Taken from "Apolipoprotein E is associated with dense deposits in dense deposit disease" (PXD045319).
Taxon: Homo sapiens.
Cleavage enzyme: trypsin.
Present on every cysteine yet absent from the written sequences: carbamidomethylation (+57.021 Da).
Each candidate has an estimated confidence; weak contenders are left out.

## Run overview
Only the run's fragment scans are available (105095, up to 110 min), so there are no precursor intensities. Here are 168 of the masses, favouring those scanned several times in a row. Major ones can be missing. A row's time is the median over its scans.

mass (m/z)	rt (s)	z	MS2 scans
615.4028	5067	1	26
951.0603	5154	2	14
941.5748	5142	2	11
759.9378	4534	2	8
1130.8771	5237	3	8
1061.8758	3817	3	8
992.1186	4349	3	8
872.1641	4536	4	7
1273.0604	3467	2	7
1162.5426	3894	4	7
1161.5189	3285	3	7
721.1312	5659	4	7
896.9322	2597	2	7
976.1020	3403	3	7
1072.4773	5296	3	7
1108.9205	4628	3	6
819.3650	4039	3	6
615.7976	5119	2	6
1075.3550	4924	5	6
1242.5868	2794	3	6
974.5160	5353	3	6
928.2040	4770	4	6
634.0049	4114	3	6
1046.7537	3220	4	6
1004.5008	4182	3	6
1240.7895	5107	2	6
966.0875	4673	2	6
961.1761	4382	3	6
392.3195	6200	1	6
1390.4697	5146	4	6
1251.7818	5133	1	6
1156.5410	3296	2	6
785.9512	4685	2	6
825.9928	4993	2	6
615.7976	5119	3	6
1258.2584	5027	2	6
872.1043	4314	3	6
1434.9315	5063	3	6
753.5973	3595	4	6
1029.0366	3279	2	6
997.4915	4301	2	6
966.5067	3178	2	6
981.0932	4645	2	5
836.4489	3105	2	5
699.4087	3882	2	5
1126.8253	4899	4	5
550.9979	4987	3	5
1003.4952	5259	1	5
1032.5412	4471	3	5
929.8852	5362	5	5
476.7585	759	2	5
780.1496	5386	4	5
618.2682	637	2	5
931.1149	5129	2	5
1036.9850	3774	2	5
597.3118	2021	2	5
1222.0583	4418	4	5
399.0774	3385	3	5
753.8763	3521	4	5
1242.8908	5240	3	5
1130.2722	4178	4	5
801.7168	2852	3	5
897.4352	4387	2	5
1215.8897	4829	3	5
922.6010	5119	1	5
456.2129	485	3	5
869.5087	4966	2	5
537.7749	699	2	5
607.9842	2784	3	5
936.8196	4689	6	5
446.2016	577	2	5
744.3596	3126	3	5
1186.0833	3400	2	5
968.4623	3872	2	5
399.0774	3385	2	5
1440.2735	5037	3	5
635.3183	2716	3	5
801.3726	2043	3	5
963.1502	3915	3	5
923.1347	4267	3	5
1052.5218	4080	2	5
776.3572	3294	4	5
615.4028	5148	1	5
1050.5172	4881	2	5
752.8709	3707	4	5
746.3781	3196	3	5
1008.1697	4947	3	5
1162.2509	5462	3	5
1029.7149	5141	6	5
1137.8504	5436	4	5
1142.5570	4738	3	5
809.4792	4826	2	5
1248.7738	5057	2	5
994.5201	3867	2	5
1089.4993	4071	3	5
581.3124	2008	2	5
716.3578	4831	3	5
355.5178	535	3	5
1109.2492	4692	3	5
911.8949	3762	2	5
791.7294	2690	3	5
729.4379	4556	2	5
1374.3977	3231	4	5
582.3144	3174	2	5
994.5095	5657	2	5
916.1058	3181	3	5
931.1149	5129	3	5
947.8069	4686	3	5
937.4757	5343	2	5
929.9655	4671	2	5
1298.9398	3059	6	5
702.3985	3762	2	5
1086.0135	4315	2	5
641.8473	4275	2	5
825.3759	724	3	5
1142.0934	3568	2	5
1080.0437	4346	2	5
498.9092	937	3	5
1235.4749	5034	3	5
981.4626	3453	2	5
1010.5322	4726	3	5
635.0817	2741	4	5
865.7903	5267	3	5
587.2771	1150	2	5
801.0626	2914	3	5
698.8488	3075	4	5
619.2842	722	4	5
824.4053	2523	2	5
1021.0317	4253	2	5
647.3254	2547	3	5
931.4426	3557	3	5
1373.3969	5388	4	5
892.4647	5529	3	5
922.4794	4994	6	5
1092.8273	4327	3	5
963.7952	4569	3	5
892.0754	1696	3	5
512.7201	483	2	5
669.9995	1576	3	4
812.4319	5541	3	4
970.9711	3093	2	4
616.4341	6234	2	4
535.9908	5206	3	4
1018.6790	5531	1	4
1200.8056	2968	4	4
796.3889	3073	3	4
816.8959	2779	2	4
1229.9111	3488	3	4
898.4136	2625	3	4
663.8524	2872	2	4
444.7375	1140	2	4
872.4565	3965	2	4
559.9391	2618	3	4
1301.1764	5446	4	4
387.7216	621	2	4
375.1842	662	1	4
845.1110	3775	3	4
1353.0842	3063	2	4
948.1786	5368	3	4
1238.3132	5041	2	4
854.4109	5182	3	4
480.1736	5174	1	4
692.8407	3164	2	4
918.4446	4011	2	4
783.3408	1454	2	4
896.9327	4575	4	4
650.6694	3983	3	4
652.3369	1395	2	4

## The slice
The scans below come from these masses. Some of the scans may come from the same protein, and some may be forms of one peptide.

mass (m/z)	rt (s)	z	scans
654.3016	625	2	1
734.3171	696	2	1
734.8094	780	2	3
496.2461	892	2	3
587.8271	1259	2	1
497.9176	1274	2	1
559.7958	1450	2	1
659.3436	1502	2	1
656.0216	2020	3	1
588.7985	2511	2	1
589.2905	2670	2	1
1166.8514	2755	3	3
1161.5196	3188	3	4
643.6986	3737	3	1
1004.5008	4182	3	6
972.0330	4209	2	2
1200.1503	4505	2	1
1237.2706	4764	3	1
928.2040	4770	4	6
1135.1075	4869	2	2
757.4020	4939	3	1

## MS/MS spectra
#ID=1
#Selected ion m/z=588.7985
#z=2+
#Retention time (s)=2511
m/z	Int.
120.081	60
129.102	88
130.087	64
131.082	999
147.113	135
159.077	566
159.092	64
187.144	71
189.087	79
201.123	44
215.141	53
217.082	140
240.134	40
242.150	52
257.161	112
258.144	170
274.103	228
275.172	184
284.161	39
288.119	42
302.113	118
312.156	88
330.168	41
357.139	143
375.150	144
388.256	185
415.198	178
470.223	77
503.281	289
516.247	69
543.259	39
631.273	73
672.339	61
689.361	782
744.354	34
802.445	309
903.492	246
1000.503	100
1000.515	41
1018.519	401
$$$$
Peptide call: SADTLWDIQK
Certainty: very strong
Annotated peaks:
* 129.102 = y1-H2O
* 130.087 = y1-NH3
* 131.082 = a2
* 147.113 = y1
* 159.077 = b2
* 159.092 = immonium W
* 187.144 = int TL-CO
* 189.087 = int DT-CO
* 215.141 = int TL
* 217.082 = int DT
* 242.150 = int IQ
* 257.161 = y2-H2O
* 258.144 = y2-NH3
* 274.103 = b3
* 275.172 = y2
* 288.119 = int ADT
* 302.113 = int WD
* 312.156 = int DTL-H2O
* 330.168 = int DTL
* 357.139 = b4-H2O
* 375.150 = b4
* 388.256 = y3
* 415.198 = int LWD
* 470.223 = b5-H2O
* 503.281 = y4
* 516.247 = int DTLW
* 543.259 = int WDIQ
* 672.339 = y5-NH3
* 689.361 = y5
* 802.445 = y6
* 903.492 = y7
* 1000.515 = y8-H2O
* 1018.519 = y8

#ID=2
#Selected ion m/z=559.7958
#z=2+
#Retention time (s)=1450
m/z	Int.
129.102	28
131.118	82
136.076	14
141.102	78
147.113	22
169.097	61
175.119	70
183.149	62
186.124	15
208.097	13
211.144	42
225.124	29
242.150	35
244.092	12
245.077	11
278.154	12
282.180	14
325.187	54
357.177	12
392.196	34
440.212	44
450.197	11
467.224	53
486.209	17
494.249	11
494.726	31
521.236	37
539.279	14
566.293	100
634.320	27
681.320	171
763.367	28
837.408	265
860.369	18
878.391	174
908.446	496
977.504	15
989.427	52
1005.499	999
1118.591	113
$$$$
Peptide call: LPAK[Formyl]DVYER
Certainty: strong
Annotated peaks:
* 136.076 = immonium Y
* 141.102 = int PA-CO
* 169.097 = int PA
* 175.119 = y1
* 183.149 = a2
* 211.144 = b2
* 282.180 = b3
* 325.187 = int PAK[Formyl]
* 440.212 = int PAK[Formyl]D
* 450.197 = y3-NH3
* 467.224 = y3
* 494.249 = y8-H2O 2+
* 539.279 = int PAK[Formyl]DV
* 566.293 = y4
* 681.320 = y5
* 837.408 = y6
* 908.446 = y7
* 1005.499 = y8

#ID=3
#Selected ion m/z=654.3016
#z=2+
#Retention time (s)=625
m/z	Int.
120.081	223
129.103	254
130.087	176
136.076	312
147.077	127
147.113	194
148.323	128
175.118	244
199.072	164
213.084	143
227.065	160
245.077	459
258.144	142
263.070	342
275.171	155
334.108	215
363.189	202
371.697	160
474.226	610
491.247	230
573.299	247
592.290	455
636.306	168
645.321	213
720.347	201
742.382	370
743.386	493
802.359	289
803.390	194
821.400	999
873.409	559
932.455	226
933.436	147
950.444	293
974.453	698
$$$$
Peptide call: EDLETQTQSEK
Certainty: very strong
Annotated peaks:
* 129.103 = y1-H2O
* 130.087 = y1-NH3
* 147.113 = y1
* 227.065 = b2-H2O
* 245.077 = b2
* 258.144 = y2-H2O
* 363.189 = y3
* 491.247 = y4
* 592.290 = y5
* 720.347 = y6
* 803.390 = y7-H2O
* 821.400 = y7
* 950.444 = y8

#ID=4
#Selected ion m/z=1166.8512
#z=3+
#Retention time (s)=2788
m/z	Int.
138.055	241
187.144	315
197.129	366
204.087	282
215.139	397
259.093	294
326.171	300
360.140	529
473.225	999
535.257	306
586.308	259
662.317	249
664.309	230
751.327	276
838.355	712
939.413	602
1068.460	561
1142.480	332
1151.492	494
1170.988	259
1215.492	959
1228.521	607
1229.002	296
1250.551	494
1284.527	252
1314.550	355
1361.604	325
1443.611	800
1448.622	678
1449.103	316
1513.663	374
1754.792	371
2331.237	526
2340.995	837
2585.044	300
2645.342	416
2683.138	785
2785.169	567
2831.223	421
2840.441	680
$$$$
Peptide call: LTEELQTVEN[Deamidated]GYHDNPTLEVM[Oxidation]ETSSEMQEK
Certainty: very strong
Annotated peaks:
* 187.144 = a2
* 197.129 = b2-H2O
* 215.139 = b2
* 259.093 = int EE
* 326.171 = b3-H2O
* 360.140 = int TEE
* 473.225 = b4
* 535.257 = y4
* 586.308 = b5
* 664.309 = y5
* 751.327 = y6
* 838.355 = y7
* 939.413 = y8
* 1068.460 = y9
* 1142.480 = y19 2+
* 1151.492 = y10-CH4SO
* 1170.988 = y20 2+
* 1215.492 = y10
* 1228.521 = y21 2+
* 1250.551 = y11-CH4SO
* 1284.527 = y22-NH3 2+
* 1314.550 = y11
* 1361.604 = b12-NH3
* 1443.611 = y12
* 1448.622 = y25-NH3 2+
* 1513.663 = y26 2+
* 1754.792 = y15
* 2340.995 = y20
* 2585.044 = y22
* 2785.169 = y24

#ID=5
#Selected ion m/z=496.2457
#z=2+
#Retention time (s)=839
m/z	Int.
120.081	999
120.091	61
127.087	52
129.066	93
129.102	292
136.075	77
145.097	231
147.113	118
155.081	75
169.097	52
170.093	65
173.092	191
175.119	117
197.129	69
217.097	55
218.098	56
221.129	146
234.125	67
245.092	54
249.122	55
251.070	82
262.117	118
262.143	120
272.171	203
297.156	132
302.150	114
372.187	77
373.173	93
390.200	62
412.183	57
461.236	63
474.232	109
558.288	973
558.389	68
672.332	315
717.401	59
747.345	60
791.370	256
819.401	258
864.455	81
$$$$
Peptide call: ATFNPAQDK
Certainty: very strong
Annotated peaks:
* 120.081 = immonium F
* 129.102 = y1-H2O
* 145.097 = a2
* 147.113 = y1
* 155.081 = b2-H2O
* 169.097 = int PA
* 173.092 = b2
* 221.129 = int TF-CO
* 234.125 = int FN-CO
* 249.122 = int TF
* 262.117 = int FN
* 262.143 = y2
* 297.156 = int PAQ
* 302.150 = b3-H2O
* 372.187 = y3-H2O
* 373.173 = y3-NH3
* 390.200 = y3
* 412.183 = int PAQD
* 461.236 = y4
* 558.288 = y5
* 672.332 = y6
* 819.401 = y7

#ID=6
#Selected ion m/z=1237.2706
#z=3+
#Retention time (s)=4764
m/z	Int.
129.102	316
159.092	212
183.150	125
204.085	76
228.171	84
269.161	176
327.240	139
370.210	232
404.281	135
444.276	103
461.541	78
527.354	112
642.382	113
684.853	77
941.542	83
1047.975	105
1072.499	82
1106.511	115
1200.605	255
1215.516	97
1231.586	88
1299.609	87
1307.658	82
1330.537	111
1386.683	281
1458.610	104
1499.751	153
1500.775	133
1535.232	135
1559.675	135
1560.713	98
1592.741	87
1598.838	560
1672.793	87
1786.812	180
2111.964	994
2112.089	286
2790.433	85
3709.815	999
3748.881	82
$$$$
Peptide call: KVVSLN[Deamidated]GELGDSWIVPLDNLTKDDLDEEEDTHL
Certainty: very strong
Annotated peaks:
* 159.092 = immonium W
* 228.171 = b2
* 269.161 = y2
* 327.240 = b3
* 370.210 = y3
* 527.354 = b5
* 642.382 = b6
* 684.853 = b13-H2O 2+
* 941.542 = b9
* 1047.975 = y18-NH3 2+
* 1200.605 = b12
* 1215.516 = y10
* 1231.586 = parent-NH3 3+
* 1330.537 = y11
* 1386.683 = b13
* 1458.610 = y12
* 1499.751 = b14
* 1559.675 = y13
* 1598.838 = b15
* 1786.812 = y15
* 2111.964 = y18
* 3709.815 = parent

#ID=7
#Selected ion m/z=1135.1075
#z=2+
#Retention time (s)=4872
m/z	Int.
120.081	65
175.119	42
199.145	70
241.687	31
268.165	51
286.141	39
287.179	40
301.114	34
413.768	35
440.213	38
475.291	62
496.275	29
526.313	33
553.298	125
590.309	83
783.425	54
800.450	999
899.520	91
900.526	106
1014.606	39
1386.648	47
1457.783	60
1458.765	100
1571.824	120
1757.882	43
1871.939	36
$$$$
Peptide call: VVSLNGELGDSWIVPLDNLTK
Certainty: strong
Annotated peaks:
* 199.145 = b2
* 268.165 = b3-H2O
* 286.141 = int LGD
* 301.114 = int NGE
* 440.213 = int PLDN
* 475.291 = y4
* 496.275 = b5-NH3
* 553.298 = b6-NH3
* 590.309 = y5
* 783.425 = y7-NH3
* 800.450 = y7
* 899.520 = y8
* 1457.783 = y13

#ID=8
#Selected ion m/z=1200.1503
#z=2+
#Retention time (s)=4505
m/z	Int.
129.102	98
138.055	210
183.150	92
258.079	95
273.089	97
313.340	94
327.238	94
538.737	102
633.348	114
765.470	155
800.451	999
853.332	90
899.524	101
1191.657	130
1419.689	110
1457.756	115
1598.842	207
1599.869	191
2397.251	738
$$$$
Peptide call: KVVSLN[Deamidated]GELGDSWIVPLDNLTK selected as M+1
Certainty: weak
Annotated peaks:
* 129.102 = y1-H2O
* 327.238 = b3
* 800.451 = y7
* 899.524 = y8
* 1457.756 = y13
* 1598.842 = b15

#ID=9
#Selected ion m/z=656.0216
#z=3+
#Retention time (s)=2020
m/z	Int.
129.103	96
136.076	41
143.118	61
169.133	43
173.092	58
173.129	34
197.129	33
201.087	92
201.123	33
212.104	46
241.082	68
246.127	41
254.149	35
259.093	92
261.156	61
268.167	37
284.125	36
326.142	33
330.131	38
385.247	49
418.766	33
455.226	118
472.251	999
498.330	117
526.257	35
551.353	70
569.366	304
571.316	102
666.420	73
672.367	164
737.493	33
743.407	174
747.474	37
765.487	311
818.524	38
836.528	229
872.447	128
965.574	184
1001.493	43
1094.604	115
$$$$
Peptide call: EK[Methyl]LIAPVAEEEATVPNNK
Certainty: moderate
Next best: E[Methyl]KLIAPVAEEEATVPNNK (very weak)
Positional isomers that this scan does not fully resolve.
Annotated peaks (top candidate):
* 129.103 = y1-H2O
* 169.133 = int PV-CO
* 173.092 = int AT
* 173.129 = int TV-CO
* 197.129 = int PV
* 201.087 = int AE
* 201.123 = int TV
* 212.104 = int PN
* 241.082 = int EE-H2O
* 254.149 = b2-H2O
* 259.093 = int EE
* 261.156 = y2
* 268.167 = int APV
* 330.131 = int AEE
* 385.247 = b3
* 418.766 = b8 2+
* 455.226 = y4-NH3
* 472.251 = y4
* 498.330 = b4
* 551.353 = b5-H2O
* 569.366 = b5
* 571.316 = y5
* 666.420 = b6
* 672.367 = y6
* 737.493 = a7
* 743.407 = y7
* 747.474 = b7-H2O
* 765.487 = b7
* 818.524 = b8-H2O
* 836.528 = b8
* 872.447 = y8
* 965.574 = b9
* 1001.493 = y9
* 1094.604 = b10

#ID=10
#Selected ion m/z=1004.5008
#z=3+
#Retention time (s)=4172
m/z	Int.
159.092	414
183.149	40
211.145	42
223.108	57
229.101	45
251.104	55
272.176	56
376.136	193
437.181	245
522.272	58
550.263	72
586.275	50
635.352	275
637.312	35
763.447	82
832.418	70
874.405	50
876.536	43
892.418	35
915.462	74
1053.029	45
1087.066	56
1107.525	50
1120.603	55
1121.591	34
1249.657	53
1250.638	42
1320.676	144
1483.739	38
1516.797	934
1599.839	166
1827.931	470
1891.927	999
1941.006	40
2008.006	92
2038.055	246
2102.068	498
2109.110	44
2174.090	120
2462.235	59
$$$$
Peptide call: SYWLSTTAPLPMM[Oxidation]PVAEDEIKPYISR
Certainty: strong
Next best: SYWLSTTAPLPM[Oxidation]MPVAEDEIKPYISR (very weak)
Positional isomers that this scan does not fully resolve.
Annotated peaks (top candidate):
* 159.092 = immonium W
* 183.149 = int PL-CO
* 211.145 = int PL
* 223.108 = a2
* 229.101 = int PM
* 251.104 = b2
* 376.136 = int PMM[Oxidation]
* 437.181 = b3
* 522.272 = a4
* 550.263 = b4
* 586.275 = int PLPMM[Oxidation]
* 635.352 = y5
* 763.447 = y6
* 832.418 = y14 2+
* 876.536 = y7
* 892.418 = b8-H2O
* 1087.066 = y19 2+
* 1120.603 = y9
* 1249.657 = y10
* 1320.676 = y11
* 1516.797 = y13
* 1599.839 = y14-CH4SO
* 1827.931 = y16-CH4SO
* 1891.927 = b17
* 1941.006 = y17-CH4SO
* 2102.068 = y18
* 2109.110 = y19-CH4SO
* 2462.235 = y22

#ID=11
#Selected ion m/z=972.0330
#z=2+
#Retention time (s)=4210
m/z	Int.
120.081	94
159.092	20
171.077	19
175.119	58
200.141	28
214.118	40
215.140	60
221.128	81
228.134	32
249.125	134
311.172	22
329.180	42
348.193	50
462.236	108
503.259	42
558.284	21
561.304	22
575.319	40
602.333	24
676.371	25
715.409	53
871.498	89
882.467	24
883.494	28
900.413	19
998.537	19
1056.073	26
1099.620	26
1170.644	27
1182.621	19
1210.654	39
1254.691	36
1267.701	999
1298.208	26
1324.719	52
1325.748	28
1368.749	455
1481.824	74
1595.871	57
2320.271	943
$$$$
Peptide call: TFVNITPAEVGVLVGK[Formyl]DR
Certainty: strong
Annotated peaks:
* 120.081 = immonium F
* 175.119 = y1
* 200.141 = int NI-CO
* 214.118 = int VN
* 215.140 = int IT
* 221.128 = a2
* 228.134 = int NI
* 249.125 = b2
* 311.172 = int NIT-H2O
* 329.180 = int NIT
* 348.193 = b3
* 462.236 = b4
* 503.259 = y4
* 558.284 = b5-NH3
* 575.319 = b5
* 602.333 = y5
* 676.371 = b6
* 715.409 = y6
* 871.498 = y8
* 1099.620 = y10
* 1170.644 = y11
* 1210.654 = b12-H2O
* 1267.701 = y12
* 1324.719 = b13-NH3
* 1368.749 = y13
* 1481.824 = y14
* 1595.871 = y15

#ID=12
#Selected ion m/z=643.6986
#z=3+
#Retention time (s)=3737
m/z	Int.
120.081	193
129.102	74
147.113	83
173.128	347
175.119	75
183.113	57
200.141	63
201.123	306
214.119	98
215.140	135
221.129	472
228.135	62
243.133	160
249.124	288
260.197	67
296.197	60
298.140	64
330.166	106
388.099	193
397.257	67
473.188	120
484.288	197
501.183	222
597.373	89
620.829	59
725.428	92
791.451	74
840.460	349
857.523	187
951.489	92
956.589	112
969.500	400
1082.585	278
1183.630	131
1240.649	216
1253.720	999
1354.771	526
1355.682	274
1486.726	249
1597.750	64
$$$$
Peptide call: TFVNITPAEVGVLVGK[Methyl]DR
Certainty: very weak
Next best: TFVNITPAEVGVLVGKD[Methyl]R (very weak)
Positional isomers that this scan does not fully resolve.
Annotated peaks (top candidate):
* 120.081 = immonium F
* 175.119 = y1
* 221.129 = a2
* 249.124 = b2
* 298.140 = int PAE
* 725.428 = y14-H2O 2+
* 791.451 = y15 2+
* 857.523 = y8
* 956.589 = y9
* 1253.720 = y12
* 1354.771 = y13

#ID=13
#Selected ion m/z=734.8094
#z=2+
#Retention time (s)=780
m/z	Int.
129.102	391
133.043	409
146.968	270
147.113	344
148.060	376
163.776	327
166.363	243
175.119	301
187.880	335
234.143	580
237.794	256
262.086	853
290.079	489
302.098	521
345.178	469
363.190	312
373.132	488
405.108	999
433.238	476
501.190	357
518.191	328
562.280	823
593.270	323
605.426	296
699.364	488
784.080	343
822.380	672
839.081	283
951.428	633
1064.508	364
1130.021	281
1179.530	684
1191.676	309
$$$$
Peptide call: CEDLETQTQ[Deamidated]SEK
Certainty: strong
Next best: CEDLETQ[Deamidated]TQSEK (very weak)
Positional isomers that this scan does not fully resolve.
Annotated peaks (top candidate):
* 129.102 = y1-H2O
* 133.043 = a1
* 147.113 = y1
* 262.086 = a2
* 290.079 = b2
* 345.178 = y3-H2O
* 363.190 = y3
* 405.108 = b3
* 518.191 = b4
* 593.270 = y5
* 822.380 = y7
* 951.428 = y8
* 1064.508 = y9
* 1179.530 = y10

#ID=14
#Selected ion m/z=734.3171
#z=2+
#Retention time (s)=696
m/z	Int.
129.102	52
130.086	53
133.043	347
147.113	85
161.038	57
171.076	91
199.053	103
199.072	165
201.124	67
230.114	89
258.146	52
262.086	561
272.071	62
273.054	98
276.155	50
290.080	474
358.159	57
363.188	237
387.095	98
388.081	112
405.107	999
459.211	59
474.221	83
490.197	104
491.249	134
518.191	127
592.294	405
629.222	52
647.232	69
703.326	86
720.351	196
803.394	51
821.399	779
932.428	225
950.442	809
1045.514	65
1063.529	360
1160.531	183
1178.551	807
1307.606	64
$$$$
Relative to scan 13, this peptide measures about 0.98 Da lighter. Shared peaks include that scan's b2, b3, b4, y1 and y3. Moved by the same mass: that scan's y5 to 592.294, y7 to 821.399, y8 to 950.442, y9 to 1063.529, y10 to 1178.551.
Peptide call: CEDLETQTQSEK
Certainty: very strong
Annotated peaks:
* 129.102 = y1-H2O
* 130.086 = y1-NH3
* 133.043 = a1
* 147.113 = y1
* 230.114 = int TQ
* 258.146 = y2-H2O
* 262.086 = a2
* 272.071 = b2-H2O
* 276.155 = y2
* 290.080 = b2
* 358.159 = int EDL
* 363.188 = y3
* 387.095 = b3-H2O
* 405.107 = b3
* 459.211 = int DLET
* 474.221 = y4-NH3
* 490.197 = a4
* 491.249 = y4
* 518.191 = b4
* 592.294 = y5
* 629.222 = b5-H2O
* 647.232 = b5
* 703.326 = y6-NH3
* 720.351 = y6
* 803.394 = y7-H2O
* 821.399 = y7
* 932.428 = y8-H2O
* 950.442 = y8
* 1045.514 = y9-H2O
* 1063.529 = y9
* 1178.551 = y10
* 1307.606 = y11

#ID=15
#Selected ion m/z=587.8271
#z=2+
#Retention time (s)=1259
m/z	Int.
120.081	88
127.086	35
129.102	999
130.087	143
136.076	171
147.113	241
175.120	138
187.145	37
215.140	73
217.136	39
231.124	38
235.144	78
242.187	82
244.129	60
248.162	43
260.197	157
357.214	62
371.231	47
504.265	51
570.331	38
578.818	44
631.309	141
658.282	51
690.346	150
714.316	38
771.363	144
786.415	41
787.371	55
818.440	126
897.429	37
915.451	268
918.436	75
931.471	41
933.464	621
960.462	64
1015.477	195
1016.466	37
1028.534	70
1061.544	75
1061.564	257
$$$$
Peptide call: LKDKWDELK
Certainty: very strong
Annotated peaks:
* 129.102 = y1-H2O
* 130.087 = y1-NH3
* 147.113 = y1
* 242.187 = b2
* 244.129 = int KD
* 260.197 = y2
* 357.214 = b3
* 371.231 = y3-H2O
* 504.265 = y4
* 578.818 = parent-H2O 2+
* 690.346 = y5
* 786.415 = b6
* 818.440 = y6
* 915.451 = b7
* 933.464 = y7
* 1028.534 = b8
* 1061.564 = y8

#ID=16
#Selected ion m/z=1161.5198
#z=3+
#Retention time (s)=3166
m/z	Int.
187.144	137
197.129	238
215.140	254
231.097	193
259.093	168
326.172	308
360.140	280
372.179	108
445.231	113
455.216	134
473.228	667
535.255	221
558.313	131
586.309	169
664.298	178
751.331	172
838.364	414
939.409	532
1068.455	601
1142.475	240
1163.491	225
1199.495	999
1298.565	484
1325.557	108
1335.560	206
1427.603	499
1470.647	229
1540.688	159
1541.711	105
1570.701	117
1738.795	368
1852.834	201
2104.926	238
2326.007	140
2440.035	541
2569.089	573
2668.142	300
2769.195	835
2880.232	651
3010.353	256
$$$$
Relative to scan 4, this peptide measures about 15.99 Da lighter. Shared peaks include that scan's b4, b5, y4, y5, y6, y7, y8 and y9. Moved by the same mass: scan 4's y10 to 1199.495, y11 to 1298.565, y12 to 1427.603, y15 to 1738.795, y22 to 2569.089.
Peptide call: LTEELQTVEN[Deamidated]GYHDNPTLEVMETSSEMQEK
Certainty: moderate
Next best: LTEELQTVENGYHDN[Deamidated]PTLEVMETSSEMQEK (very weak)
Positional isomers that this scan does not fully resolve.
Annotated peaks (top candidate):
* 187.144 = a2
* 197.129 = b2-H2O
* 215.140 = b2
* 231.097 = int TE
* 259.093 = int EE
* 326.172 = b3-H2O
* 360.140 = int TEE
* 372.179 = int EEL
* 445.231 = a4
* 455.216 = b4-H2O
* 473.228 = b4
* 535.255 = y4
* 558.313 = a5
* 586.309 = b5
* 664.298 = y5
* 751.331 = y6
* 838.364 = y7
* 939.409 = y8
* 1068.455 = y9
* 1199.495 = y10
* 1298.565 = y11
* 1427.603 = y12
* 1540.688 = y13
* 1738.795 = y15
* 1852.834 = y16
* 2104.926 = y18
* 2440.035 = y21
* 2569.089 = y22
* 2668.142 = y23
* 2769.195 = y24
* 2880.232 = y25-NH3
* 3010.353 = y26

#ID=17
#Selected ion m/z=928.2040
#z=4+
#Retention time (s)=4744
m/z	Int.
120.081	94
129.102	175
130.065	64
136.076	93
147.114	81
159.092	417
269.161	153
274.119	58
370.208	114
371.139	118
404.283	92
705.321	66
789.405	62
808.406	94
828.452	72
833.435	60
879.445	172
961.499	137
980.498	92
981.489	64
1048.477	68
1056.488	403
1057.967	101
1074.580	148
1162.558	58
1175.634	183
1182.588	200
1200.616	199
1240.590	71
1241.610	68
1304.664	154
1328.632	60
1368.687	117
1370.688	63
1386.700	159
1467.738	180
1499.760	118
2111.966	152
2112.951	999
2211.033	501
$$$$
Same neutral mass as scan 6, at another charge and at about the same time. Recurring here: scan 6's b12, b13, b14, y2, y3 and y18.
Peptide call: KVVSLN[Deamidated]GELGDSWIVPLDNLTKDDLDEEEDTHL
Certainty: weak
Annotated peaks:
* 159.092 = immonium W
* 269.161 = y2
* 274.119 = int SW
* 370.208 = y3
* 828.452 = b8
* 1056.488 = y18 2+
* 1162.558 = y20 2+
* 1182.588 = b12-H2O
* 1200.616 = b12
* 1368.687 = b13-H2O
* 1386.700 = b13
* 1499.760 = b14
* 2111.966 = y18
* 2211.033 = y19

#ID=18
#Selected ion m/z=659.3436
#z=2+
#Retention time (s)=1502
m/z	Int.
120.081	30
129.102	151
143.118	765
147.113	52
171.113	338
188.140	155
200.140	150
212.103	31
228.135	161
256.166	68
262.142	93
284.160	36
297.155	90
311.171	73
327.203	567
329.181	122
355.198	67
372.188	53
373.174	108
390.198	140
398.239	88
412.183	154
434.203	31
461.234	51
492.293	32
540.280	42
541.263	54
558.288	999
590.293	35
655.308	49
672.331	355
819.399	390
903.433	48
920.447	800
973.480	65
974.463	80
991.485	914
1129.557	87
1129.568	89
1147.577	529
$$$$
Relative to scan 5, the neutral mass is about 326.20 Da heavier. Recurring here: scan 5's y1, y2, y3, y4, y5, y6 and y7.
Peptide call: AVK[Formyl]ATFNPAQDK
Certainty: strong
Annotated peaks:
* 120.081 = immonium F
* 129.102 = y1-H2O
* 143.118 = a2
* 147.113 = y1
* 171.113 = b2
* 200.140 = int K[Formyl]A-CO
* 212.103 = int NP
* 228.135 = int K[Formyl]A
* 256.166 = int VK[Formyl]
* 262.142 = y2
* 297.155 = int PAQ
* 311.171 = int K[Formyl]AT-H2O
* 327.203 = b3
* 329.181 = int K[Formyl]AT
* 372.188 = y3-H2O
* 373.174 = y3-NH3
* 390.198 = y3
* 398.239 = b4
* 412.183 = int PAQD
* 434.203 = int ATFN
* 461.234 = y4
* 540.280 = y5-H2O
* 541.263 = y5-NH3
* 558.288 = y5
* 655.308 = y6-NH3
* 672.331 = y6
* 819.399 = y7
* 920.447 = y8
* 973.480 = y9-H2O
* 974.463 = y9-NH3
* 991.485 = y9
* 1129.568 = y10-H2O
* 1147.577 = y10

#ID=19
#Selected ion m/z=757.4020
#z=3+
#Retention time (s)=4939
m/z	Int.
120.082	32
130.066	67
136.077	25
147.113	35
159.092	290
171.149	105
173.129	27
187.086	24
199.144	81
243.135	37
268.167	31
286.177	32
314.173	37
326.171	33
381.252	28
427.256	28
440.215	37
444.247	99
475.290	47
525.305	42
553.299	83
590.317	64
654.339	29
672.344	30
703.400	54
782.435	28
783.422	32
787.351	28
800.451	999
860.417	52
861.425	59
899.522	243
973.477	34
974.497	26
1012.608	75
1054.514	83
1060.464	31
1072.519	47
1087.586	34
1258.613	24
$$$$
Compared with scan 7, the neutral mass is about 0.98 Da heavier. The peaks in common include that scan's b2, y4, y5, y7 and y8.
Peptide call: VVSLN[Deamidated]GELGDSWIVPLDNLTK
Certainty: strong
Annotated peaks:
* 147.113 = y1
* 159.092 = immonium W
* 171.149 = a2
* 199.144 = b2
* 243.135 = int EL
* 268.167 = b3-H2O
* 286.177 = b3
* 326.171 = int PLD
* 381.252 = b4-H2O
* 440.215 = int PLDN
* 475.290 = y4
* 553.299 = b6-H2O
* 590.317 = y5
* 703.400 = y6
* 783.422 = y7-NH3
* 800.451 = y7
* 899.522 = y8
* 1012.608 = y9
* 1054.514 = b11-H2O
* 1072.519 = b11

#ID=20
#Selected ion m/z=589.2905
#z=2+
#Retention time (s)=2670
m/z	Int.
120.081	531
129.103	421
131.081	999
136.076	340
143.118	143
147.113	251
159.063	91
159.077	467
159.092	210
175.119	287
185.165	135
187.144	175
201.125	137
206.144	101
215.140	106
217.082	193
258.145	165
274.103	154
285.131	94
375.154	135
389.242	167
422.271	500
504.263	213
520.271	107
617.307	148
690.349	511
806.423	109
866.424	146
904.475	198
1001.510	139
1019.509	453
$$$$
Compared with scan 1, this peptide measures about 0.98 Da heavier. The peaks in common include scan 1's b2, b3, b4 and y1. Moved by the same mass: that scan's y3 to 389.242, y4 to 504.263, y5 to 690.349, y7 to 904.475, y8 to 1019.509.
Peptide call: SADTLWDIQ[Deamidated]K
Certainty: strong
Annotated peaks:
* 129.103 = y1-H2O
* 131.081 = a2
* 147.113 = y1
* 159.077 = b2
* 159.092 = immonium W
* 187.144 = int TL-CO
* 215.140 = int TL
* 217.082 = int DT
* 258.145 = y2-H2O
* 274.103 = b3
* 375.154 = b4
* 389.242 = y3
* 504.263 = y4
* 690.349 = y5
* 904.475 = y7
* 1001.510 = y8-H2O
* 1019.509 = y8

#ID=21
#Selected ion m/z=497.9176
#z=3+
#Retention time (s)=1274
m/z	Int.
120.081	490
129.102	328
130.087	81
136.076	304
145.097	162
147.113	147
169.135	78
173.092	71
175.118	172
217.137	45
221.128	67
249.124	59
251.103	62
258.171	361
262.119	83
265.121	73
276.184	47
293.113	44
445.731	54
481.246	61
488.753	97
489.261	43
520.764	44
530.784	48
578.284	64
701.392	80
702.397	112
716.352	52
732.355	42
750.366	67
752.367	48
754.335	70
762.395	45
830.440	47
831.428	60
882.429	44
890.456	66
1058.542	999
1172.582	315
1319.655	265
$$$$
Peptide call: no reliable match

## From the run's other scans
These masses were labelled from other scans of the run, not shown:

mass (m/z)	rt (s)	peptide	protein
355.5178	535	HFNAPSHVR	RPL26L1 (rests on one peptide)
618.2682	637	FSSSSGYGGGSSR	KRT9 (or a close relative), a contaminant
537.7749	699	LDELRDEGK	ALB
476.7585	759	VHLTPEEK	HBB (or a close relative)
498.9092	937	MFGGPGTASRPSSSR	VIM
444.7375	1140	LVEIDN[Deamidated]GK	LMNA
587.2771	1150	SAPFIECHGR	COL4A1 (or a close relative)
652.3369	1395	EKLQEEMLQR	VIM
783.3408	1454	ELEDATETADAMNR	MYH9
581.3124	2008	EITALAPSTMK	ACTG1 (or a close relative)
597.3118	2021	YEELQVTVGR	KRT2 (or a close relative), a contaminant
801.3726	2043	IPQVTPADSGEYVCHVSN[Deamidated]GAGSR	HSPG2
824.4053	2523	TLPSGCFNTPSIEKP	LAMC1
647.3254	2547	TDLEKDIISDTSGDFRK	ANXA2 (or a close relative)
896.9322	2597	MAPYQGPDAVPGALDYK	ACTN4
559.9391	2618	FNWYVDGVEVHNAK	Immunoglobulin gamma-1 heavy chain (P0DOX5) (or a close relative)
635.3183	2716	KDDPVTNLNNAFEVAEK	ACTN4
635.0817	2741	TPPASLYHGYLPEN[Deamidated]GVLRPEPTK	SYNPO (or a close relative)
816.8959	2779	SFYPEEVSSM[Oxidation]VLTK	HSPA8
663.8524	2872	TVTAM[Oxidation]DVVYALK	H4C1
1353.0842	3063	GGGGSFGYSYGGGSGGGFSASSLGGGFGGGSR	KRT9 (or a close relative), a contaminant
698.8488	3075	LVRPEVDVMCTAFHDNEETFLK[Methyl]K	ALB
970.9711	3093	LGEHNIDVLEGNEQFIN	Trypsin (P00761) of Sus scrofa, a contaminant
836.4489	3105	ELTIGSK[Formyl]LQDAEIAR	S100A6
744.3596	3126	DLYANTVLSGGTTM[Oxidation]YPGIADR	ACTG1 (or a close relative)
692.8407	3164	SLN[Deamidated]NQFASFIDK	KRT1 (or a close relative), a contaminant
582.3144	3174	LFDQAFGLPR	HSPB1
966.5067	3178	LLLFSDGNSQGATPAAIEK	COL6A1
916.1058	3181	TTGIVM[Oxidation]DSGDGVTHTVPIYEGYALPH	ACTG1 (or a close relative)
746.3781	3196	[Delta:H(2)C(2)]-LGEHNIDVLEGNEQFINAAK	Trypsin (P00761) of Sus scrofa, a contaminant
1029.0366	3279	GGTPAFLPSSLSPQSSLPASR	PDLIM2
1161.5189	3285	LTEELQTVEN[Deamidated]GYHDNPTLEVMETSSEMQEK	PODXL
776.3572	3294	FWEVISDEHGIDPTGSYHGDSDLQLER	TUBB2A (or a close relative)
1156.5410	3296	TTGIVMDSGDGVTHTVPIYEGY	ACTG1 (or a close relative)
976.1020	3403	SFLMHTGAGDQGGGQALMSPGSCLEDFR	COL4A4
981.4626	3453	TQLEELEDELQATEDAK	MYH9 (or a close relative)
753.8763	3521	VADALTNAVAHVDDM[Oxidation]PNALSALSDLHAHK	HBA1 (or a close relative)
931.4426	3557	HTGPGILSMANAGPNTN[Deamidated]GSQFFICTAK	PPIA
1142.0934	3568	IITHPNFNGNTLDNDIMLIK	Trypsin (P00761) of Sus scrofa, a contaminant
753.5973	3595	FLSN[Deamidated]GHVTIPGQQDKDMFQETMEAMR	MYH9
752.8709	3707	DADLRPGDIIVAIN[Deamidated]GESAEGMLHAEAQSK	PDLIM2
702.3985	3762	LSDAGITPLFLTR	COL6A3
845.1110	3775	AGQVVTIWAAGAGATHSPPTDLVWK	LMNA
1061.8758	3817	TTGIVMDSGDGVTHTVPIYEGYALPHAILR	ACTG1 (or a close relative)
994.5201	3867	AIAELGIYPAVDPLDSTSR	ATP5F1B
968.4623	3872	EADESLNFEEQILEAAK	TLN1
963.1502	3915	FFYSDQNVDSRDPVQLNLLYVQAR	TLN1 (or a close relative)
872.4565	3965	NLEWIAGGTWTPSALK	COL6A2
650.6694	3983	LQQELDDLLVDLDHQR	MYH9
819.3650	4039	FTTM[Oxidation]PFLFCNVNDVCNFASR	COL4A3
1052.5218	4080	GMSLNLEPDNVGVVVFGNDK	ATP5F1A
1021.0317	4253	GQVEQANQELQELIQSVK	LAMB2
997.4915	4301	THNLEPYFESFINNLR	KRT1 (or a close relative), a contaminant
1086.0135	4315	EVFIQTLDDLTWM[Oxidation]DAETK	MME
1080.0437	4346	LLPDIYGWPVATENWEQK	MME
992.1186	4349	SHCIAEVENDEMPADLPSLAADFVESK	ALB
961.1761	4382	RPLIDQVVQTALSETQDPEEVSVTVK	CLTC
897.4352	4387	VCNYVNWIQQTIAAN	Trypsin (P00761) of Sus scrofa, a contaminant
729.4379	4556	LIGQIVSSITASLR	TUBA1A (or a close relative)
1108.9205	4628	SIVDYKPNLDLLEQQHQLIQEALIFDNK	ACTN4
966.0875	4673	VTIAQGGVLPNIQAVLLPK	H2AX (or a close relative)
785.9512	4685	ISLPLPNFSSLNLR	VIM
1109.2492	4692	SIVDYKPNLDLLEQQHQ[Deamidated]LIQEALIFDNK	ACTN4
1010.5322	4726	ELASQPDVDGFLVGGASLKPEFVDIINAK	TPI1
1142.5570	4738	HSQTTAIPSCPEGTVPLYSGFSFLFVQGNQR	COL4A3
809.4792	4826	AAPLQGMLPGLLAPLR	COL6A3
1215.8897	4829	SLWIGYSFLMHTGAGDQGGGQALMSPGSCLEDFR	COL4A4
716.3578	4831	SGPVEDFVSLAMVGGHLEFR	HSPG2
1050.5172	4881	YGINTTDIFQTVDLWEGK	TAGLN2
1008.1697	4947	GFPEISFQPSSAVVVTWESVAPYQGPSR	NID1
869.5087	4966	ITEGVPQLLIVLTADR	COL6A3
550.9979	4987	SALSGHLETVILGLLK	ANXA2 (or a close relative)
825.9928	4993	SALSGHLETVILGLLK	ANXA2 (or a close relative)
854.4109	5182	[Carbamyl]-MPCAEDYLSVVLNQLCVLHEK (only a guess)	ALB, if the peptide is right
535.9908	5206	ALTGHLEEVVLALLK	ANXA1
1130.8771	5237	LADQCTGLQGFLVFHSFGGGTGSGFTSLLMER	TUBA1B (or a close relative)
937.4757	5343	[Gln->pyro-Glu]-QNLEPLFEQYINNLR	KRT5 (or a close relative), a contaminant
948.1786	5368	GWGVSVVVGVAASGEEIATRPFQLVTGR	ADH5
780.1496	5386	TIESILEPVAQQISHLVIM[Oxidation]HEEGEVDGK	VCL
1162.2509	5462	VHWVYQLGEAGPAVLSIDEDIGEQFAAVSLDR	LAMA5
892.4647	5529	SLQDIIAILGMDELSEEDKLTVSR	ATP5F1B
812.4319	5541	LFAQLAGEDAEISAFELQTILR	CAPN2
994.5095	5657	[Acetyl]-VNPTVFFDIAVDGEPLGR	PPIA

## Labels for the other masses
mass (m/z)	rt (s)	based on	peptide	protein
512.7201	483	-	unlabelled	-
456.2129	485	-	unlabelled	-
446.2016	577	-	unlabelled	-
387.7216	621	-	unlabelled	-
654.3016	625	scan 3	EDLETQTQSEK	PODXL
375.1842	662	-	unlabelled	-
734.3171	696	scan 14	CEDLETQTQSEK	PODXL
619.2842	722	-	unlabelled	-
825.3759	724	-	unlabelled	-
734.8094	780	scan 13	CEDLETQTQ[Deamidated]SEK (site uncertain)	PODXL
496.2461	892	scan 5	ATFNPAQDK	PODXL
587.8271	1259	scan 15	LKDKWDELK	PODXL
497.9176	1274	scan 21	unlabelled	-
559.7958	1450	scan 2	LPAK[Formyl]DVYER	PODXL
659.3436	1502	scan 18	AVK[Formyl]ATFNPAQDK	PODXL
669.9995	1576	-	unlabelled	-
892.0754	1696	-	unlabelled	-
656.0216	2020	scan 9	EK[Methyl]LIAPVAEEEATVPNNK (site uncertain)	LDHB
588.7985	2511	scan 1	SADTLWDIQK	LDHB
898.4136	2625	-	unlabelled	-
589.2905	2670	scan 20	SADTLWDIQ[Deamidated]K	LDHB
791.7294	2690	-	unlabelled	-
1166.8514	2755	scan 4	LTEELQTVEN[Deamidated]GYHDNPTLEVM[Oxidation]ETSSEMQEK	PODXL
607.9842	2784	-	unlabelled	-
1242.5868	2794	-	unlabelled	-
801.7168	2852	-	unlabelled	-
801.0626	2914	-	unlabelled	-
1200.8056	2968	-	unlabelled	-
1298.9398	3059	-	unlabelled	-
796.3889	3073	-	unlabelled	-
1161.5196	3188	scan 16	LTEELQTVEN[Deamidated]GYHDNPTLEVMETSSEMQEK (uncertain)	PODXL, if the peptide is right
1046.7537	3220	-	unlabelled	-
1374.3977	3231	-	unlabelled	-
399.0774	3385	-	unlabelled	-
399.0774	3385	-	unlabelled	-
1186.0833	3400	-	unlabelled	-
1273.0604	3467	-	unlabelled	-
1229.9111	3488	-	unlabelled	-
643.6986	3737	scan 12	TFVNITPAEVGVLVGK[Methyl]DR (only a guess)	PFN1, if the peptide is right
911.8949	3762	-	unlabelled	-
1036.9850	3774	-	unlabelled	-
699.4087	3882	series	probably a PEG-type polymer or detergent, one of a series 44.026 Da apart in neutral mass	-
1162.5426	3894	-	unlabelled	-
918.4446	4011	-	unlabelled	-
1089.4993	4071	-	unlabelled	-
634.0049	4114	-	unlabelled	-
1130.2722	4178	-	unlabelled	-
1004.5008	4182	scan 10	SYWLSTTAPLPMM[Oxidation]PVAEDEIKPYISR (site uncertain)	COL4A2
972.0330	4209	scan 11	TFVNITPAEVGVLVGK[Formyl]DR	PFN1
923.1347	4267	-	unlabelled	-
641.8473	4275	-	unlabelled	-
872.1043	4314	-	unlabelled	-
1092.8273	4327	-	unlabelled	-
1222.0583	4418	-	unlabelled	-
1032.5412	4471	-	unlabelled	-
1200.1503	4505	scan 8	KVVSLN[Deamidated]GELGDSWIVPLDNLTK selected as M+1 (uncertain)	PODXL, if the peptide is right
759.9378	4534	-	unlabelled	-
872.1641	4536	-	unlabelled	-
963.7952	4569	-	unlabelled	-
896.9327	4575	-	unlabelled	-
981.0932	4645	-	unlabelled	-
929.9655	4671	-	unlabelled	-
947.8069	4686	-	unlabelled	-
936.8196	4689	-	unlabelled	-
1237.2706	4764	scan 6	KVVSLN[Deamidated]GELGDSWIVPLDNLTKDDLDEEEDTHL	PODXL
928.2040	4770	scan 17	KVVSLN[Deamidated]GELGDSWIVPLDNLTKDDLDEEEDTHL (uncertain)	PODXL, if the peptide is right
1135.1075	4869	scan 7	VVSLNGELGDSWIVPLDNLTK	PODXL
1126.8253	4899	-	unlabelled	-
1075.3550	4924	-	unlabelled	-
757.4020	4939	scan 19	VVSLN[Deamidated]GELGDSWIVPLDNLTK	PODXL
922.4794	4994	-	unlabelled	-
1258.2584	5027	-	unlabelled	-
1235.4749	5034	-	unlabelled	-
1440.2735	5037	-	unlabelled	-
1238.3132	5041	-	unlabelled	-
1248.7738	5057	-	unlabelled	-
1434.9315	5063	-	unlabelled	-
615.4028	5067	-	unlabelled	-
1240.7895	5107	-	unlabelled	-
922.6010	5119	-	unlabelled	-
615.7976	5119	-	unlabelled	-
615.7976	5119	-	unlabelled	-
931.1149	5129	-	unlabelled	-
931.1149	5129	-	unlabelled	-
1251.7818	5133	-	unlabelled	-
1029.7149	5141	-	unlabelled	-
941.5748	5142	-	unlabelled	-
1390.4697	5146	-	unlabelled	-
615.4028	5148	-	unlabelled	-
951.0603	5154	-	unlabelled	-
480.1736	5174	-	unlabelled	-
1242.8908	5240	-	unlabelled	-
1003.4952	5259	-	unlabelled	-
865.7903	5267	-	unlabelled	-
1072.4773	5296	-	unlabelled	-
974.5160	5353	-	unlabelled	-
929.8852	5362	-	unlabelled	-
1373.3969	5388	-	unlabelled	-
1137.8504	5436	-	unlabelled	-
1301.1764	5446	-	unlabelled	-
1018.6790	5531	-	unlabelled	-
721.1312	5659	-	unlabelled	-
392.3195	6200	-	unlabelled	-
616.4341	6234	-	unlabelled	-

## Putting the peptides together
- Scans 1, 9 and 20: 2 peptides of L-lactate dehydrogenase B chain (LDHB, P07195). These scans cover residues 6-23 and 320-329 of its 334 residues.
- Scans 2, 3, 4, 5, 6, 7, 13, 14, 15, 18 and 19: 9 peptides of Podocalyxin (PODXL, O00592). These scans cover residues 344-355, 383-394, 419-436 and 496-558 of its 558 residues. Scans 8, 16 and 17 may belong here too.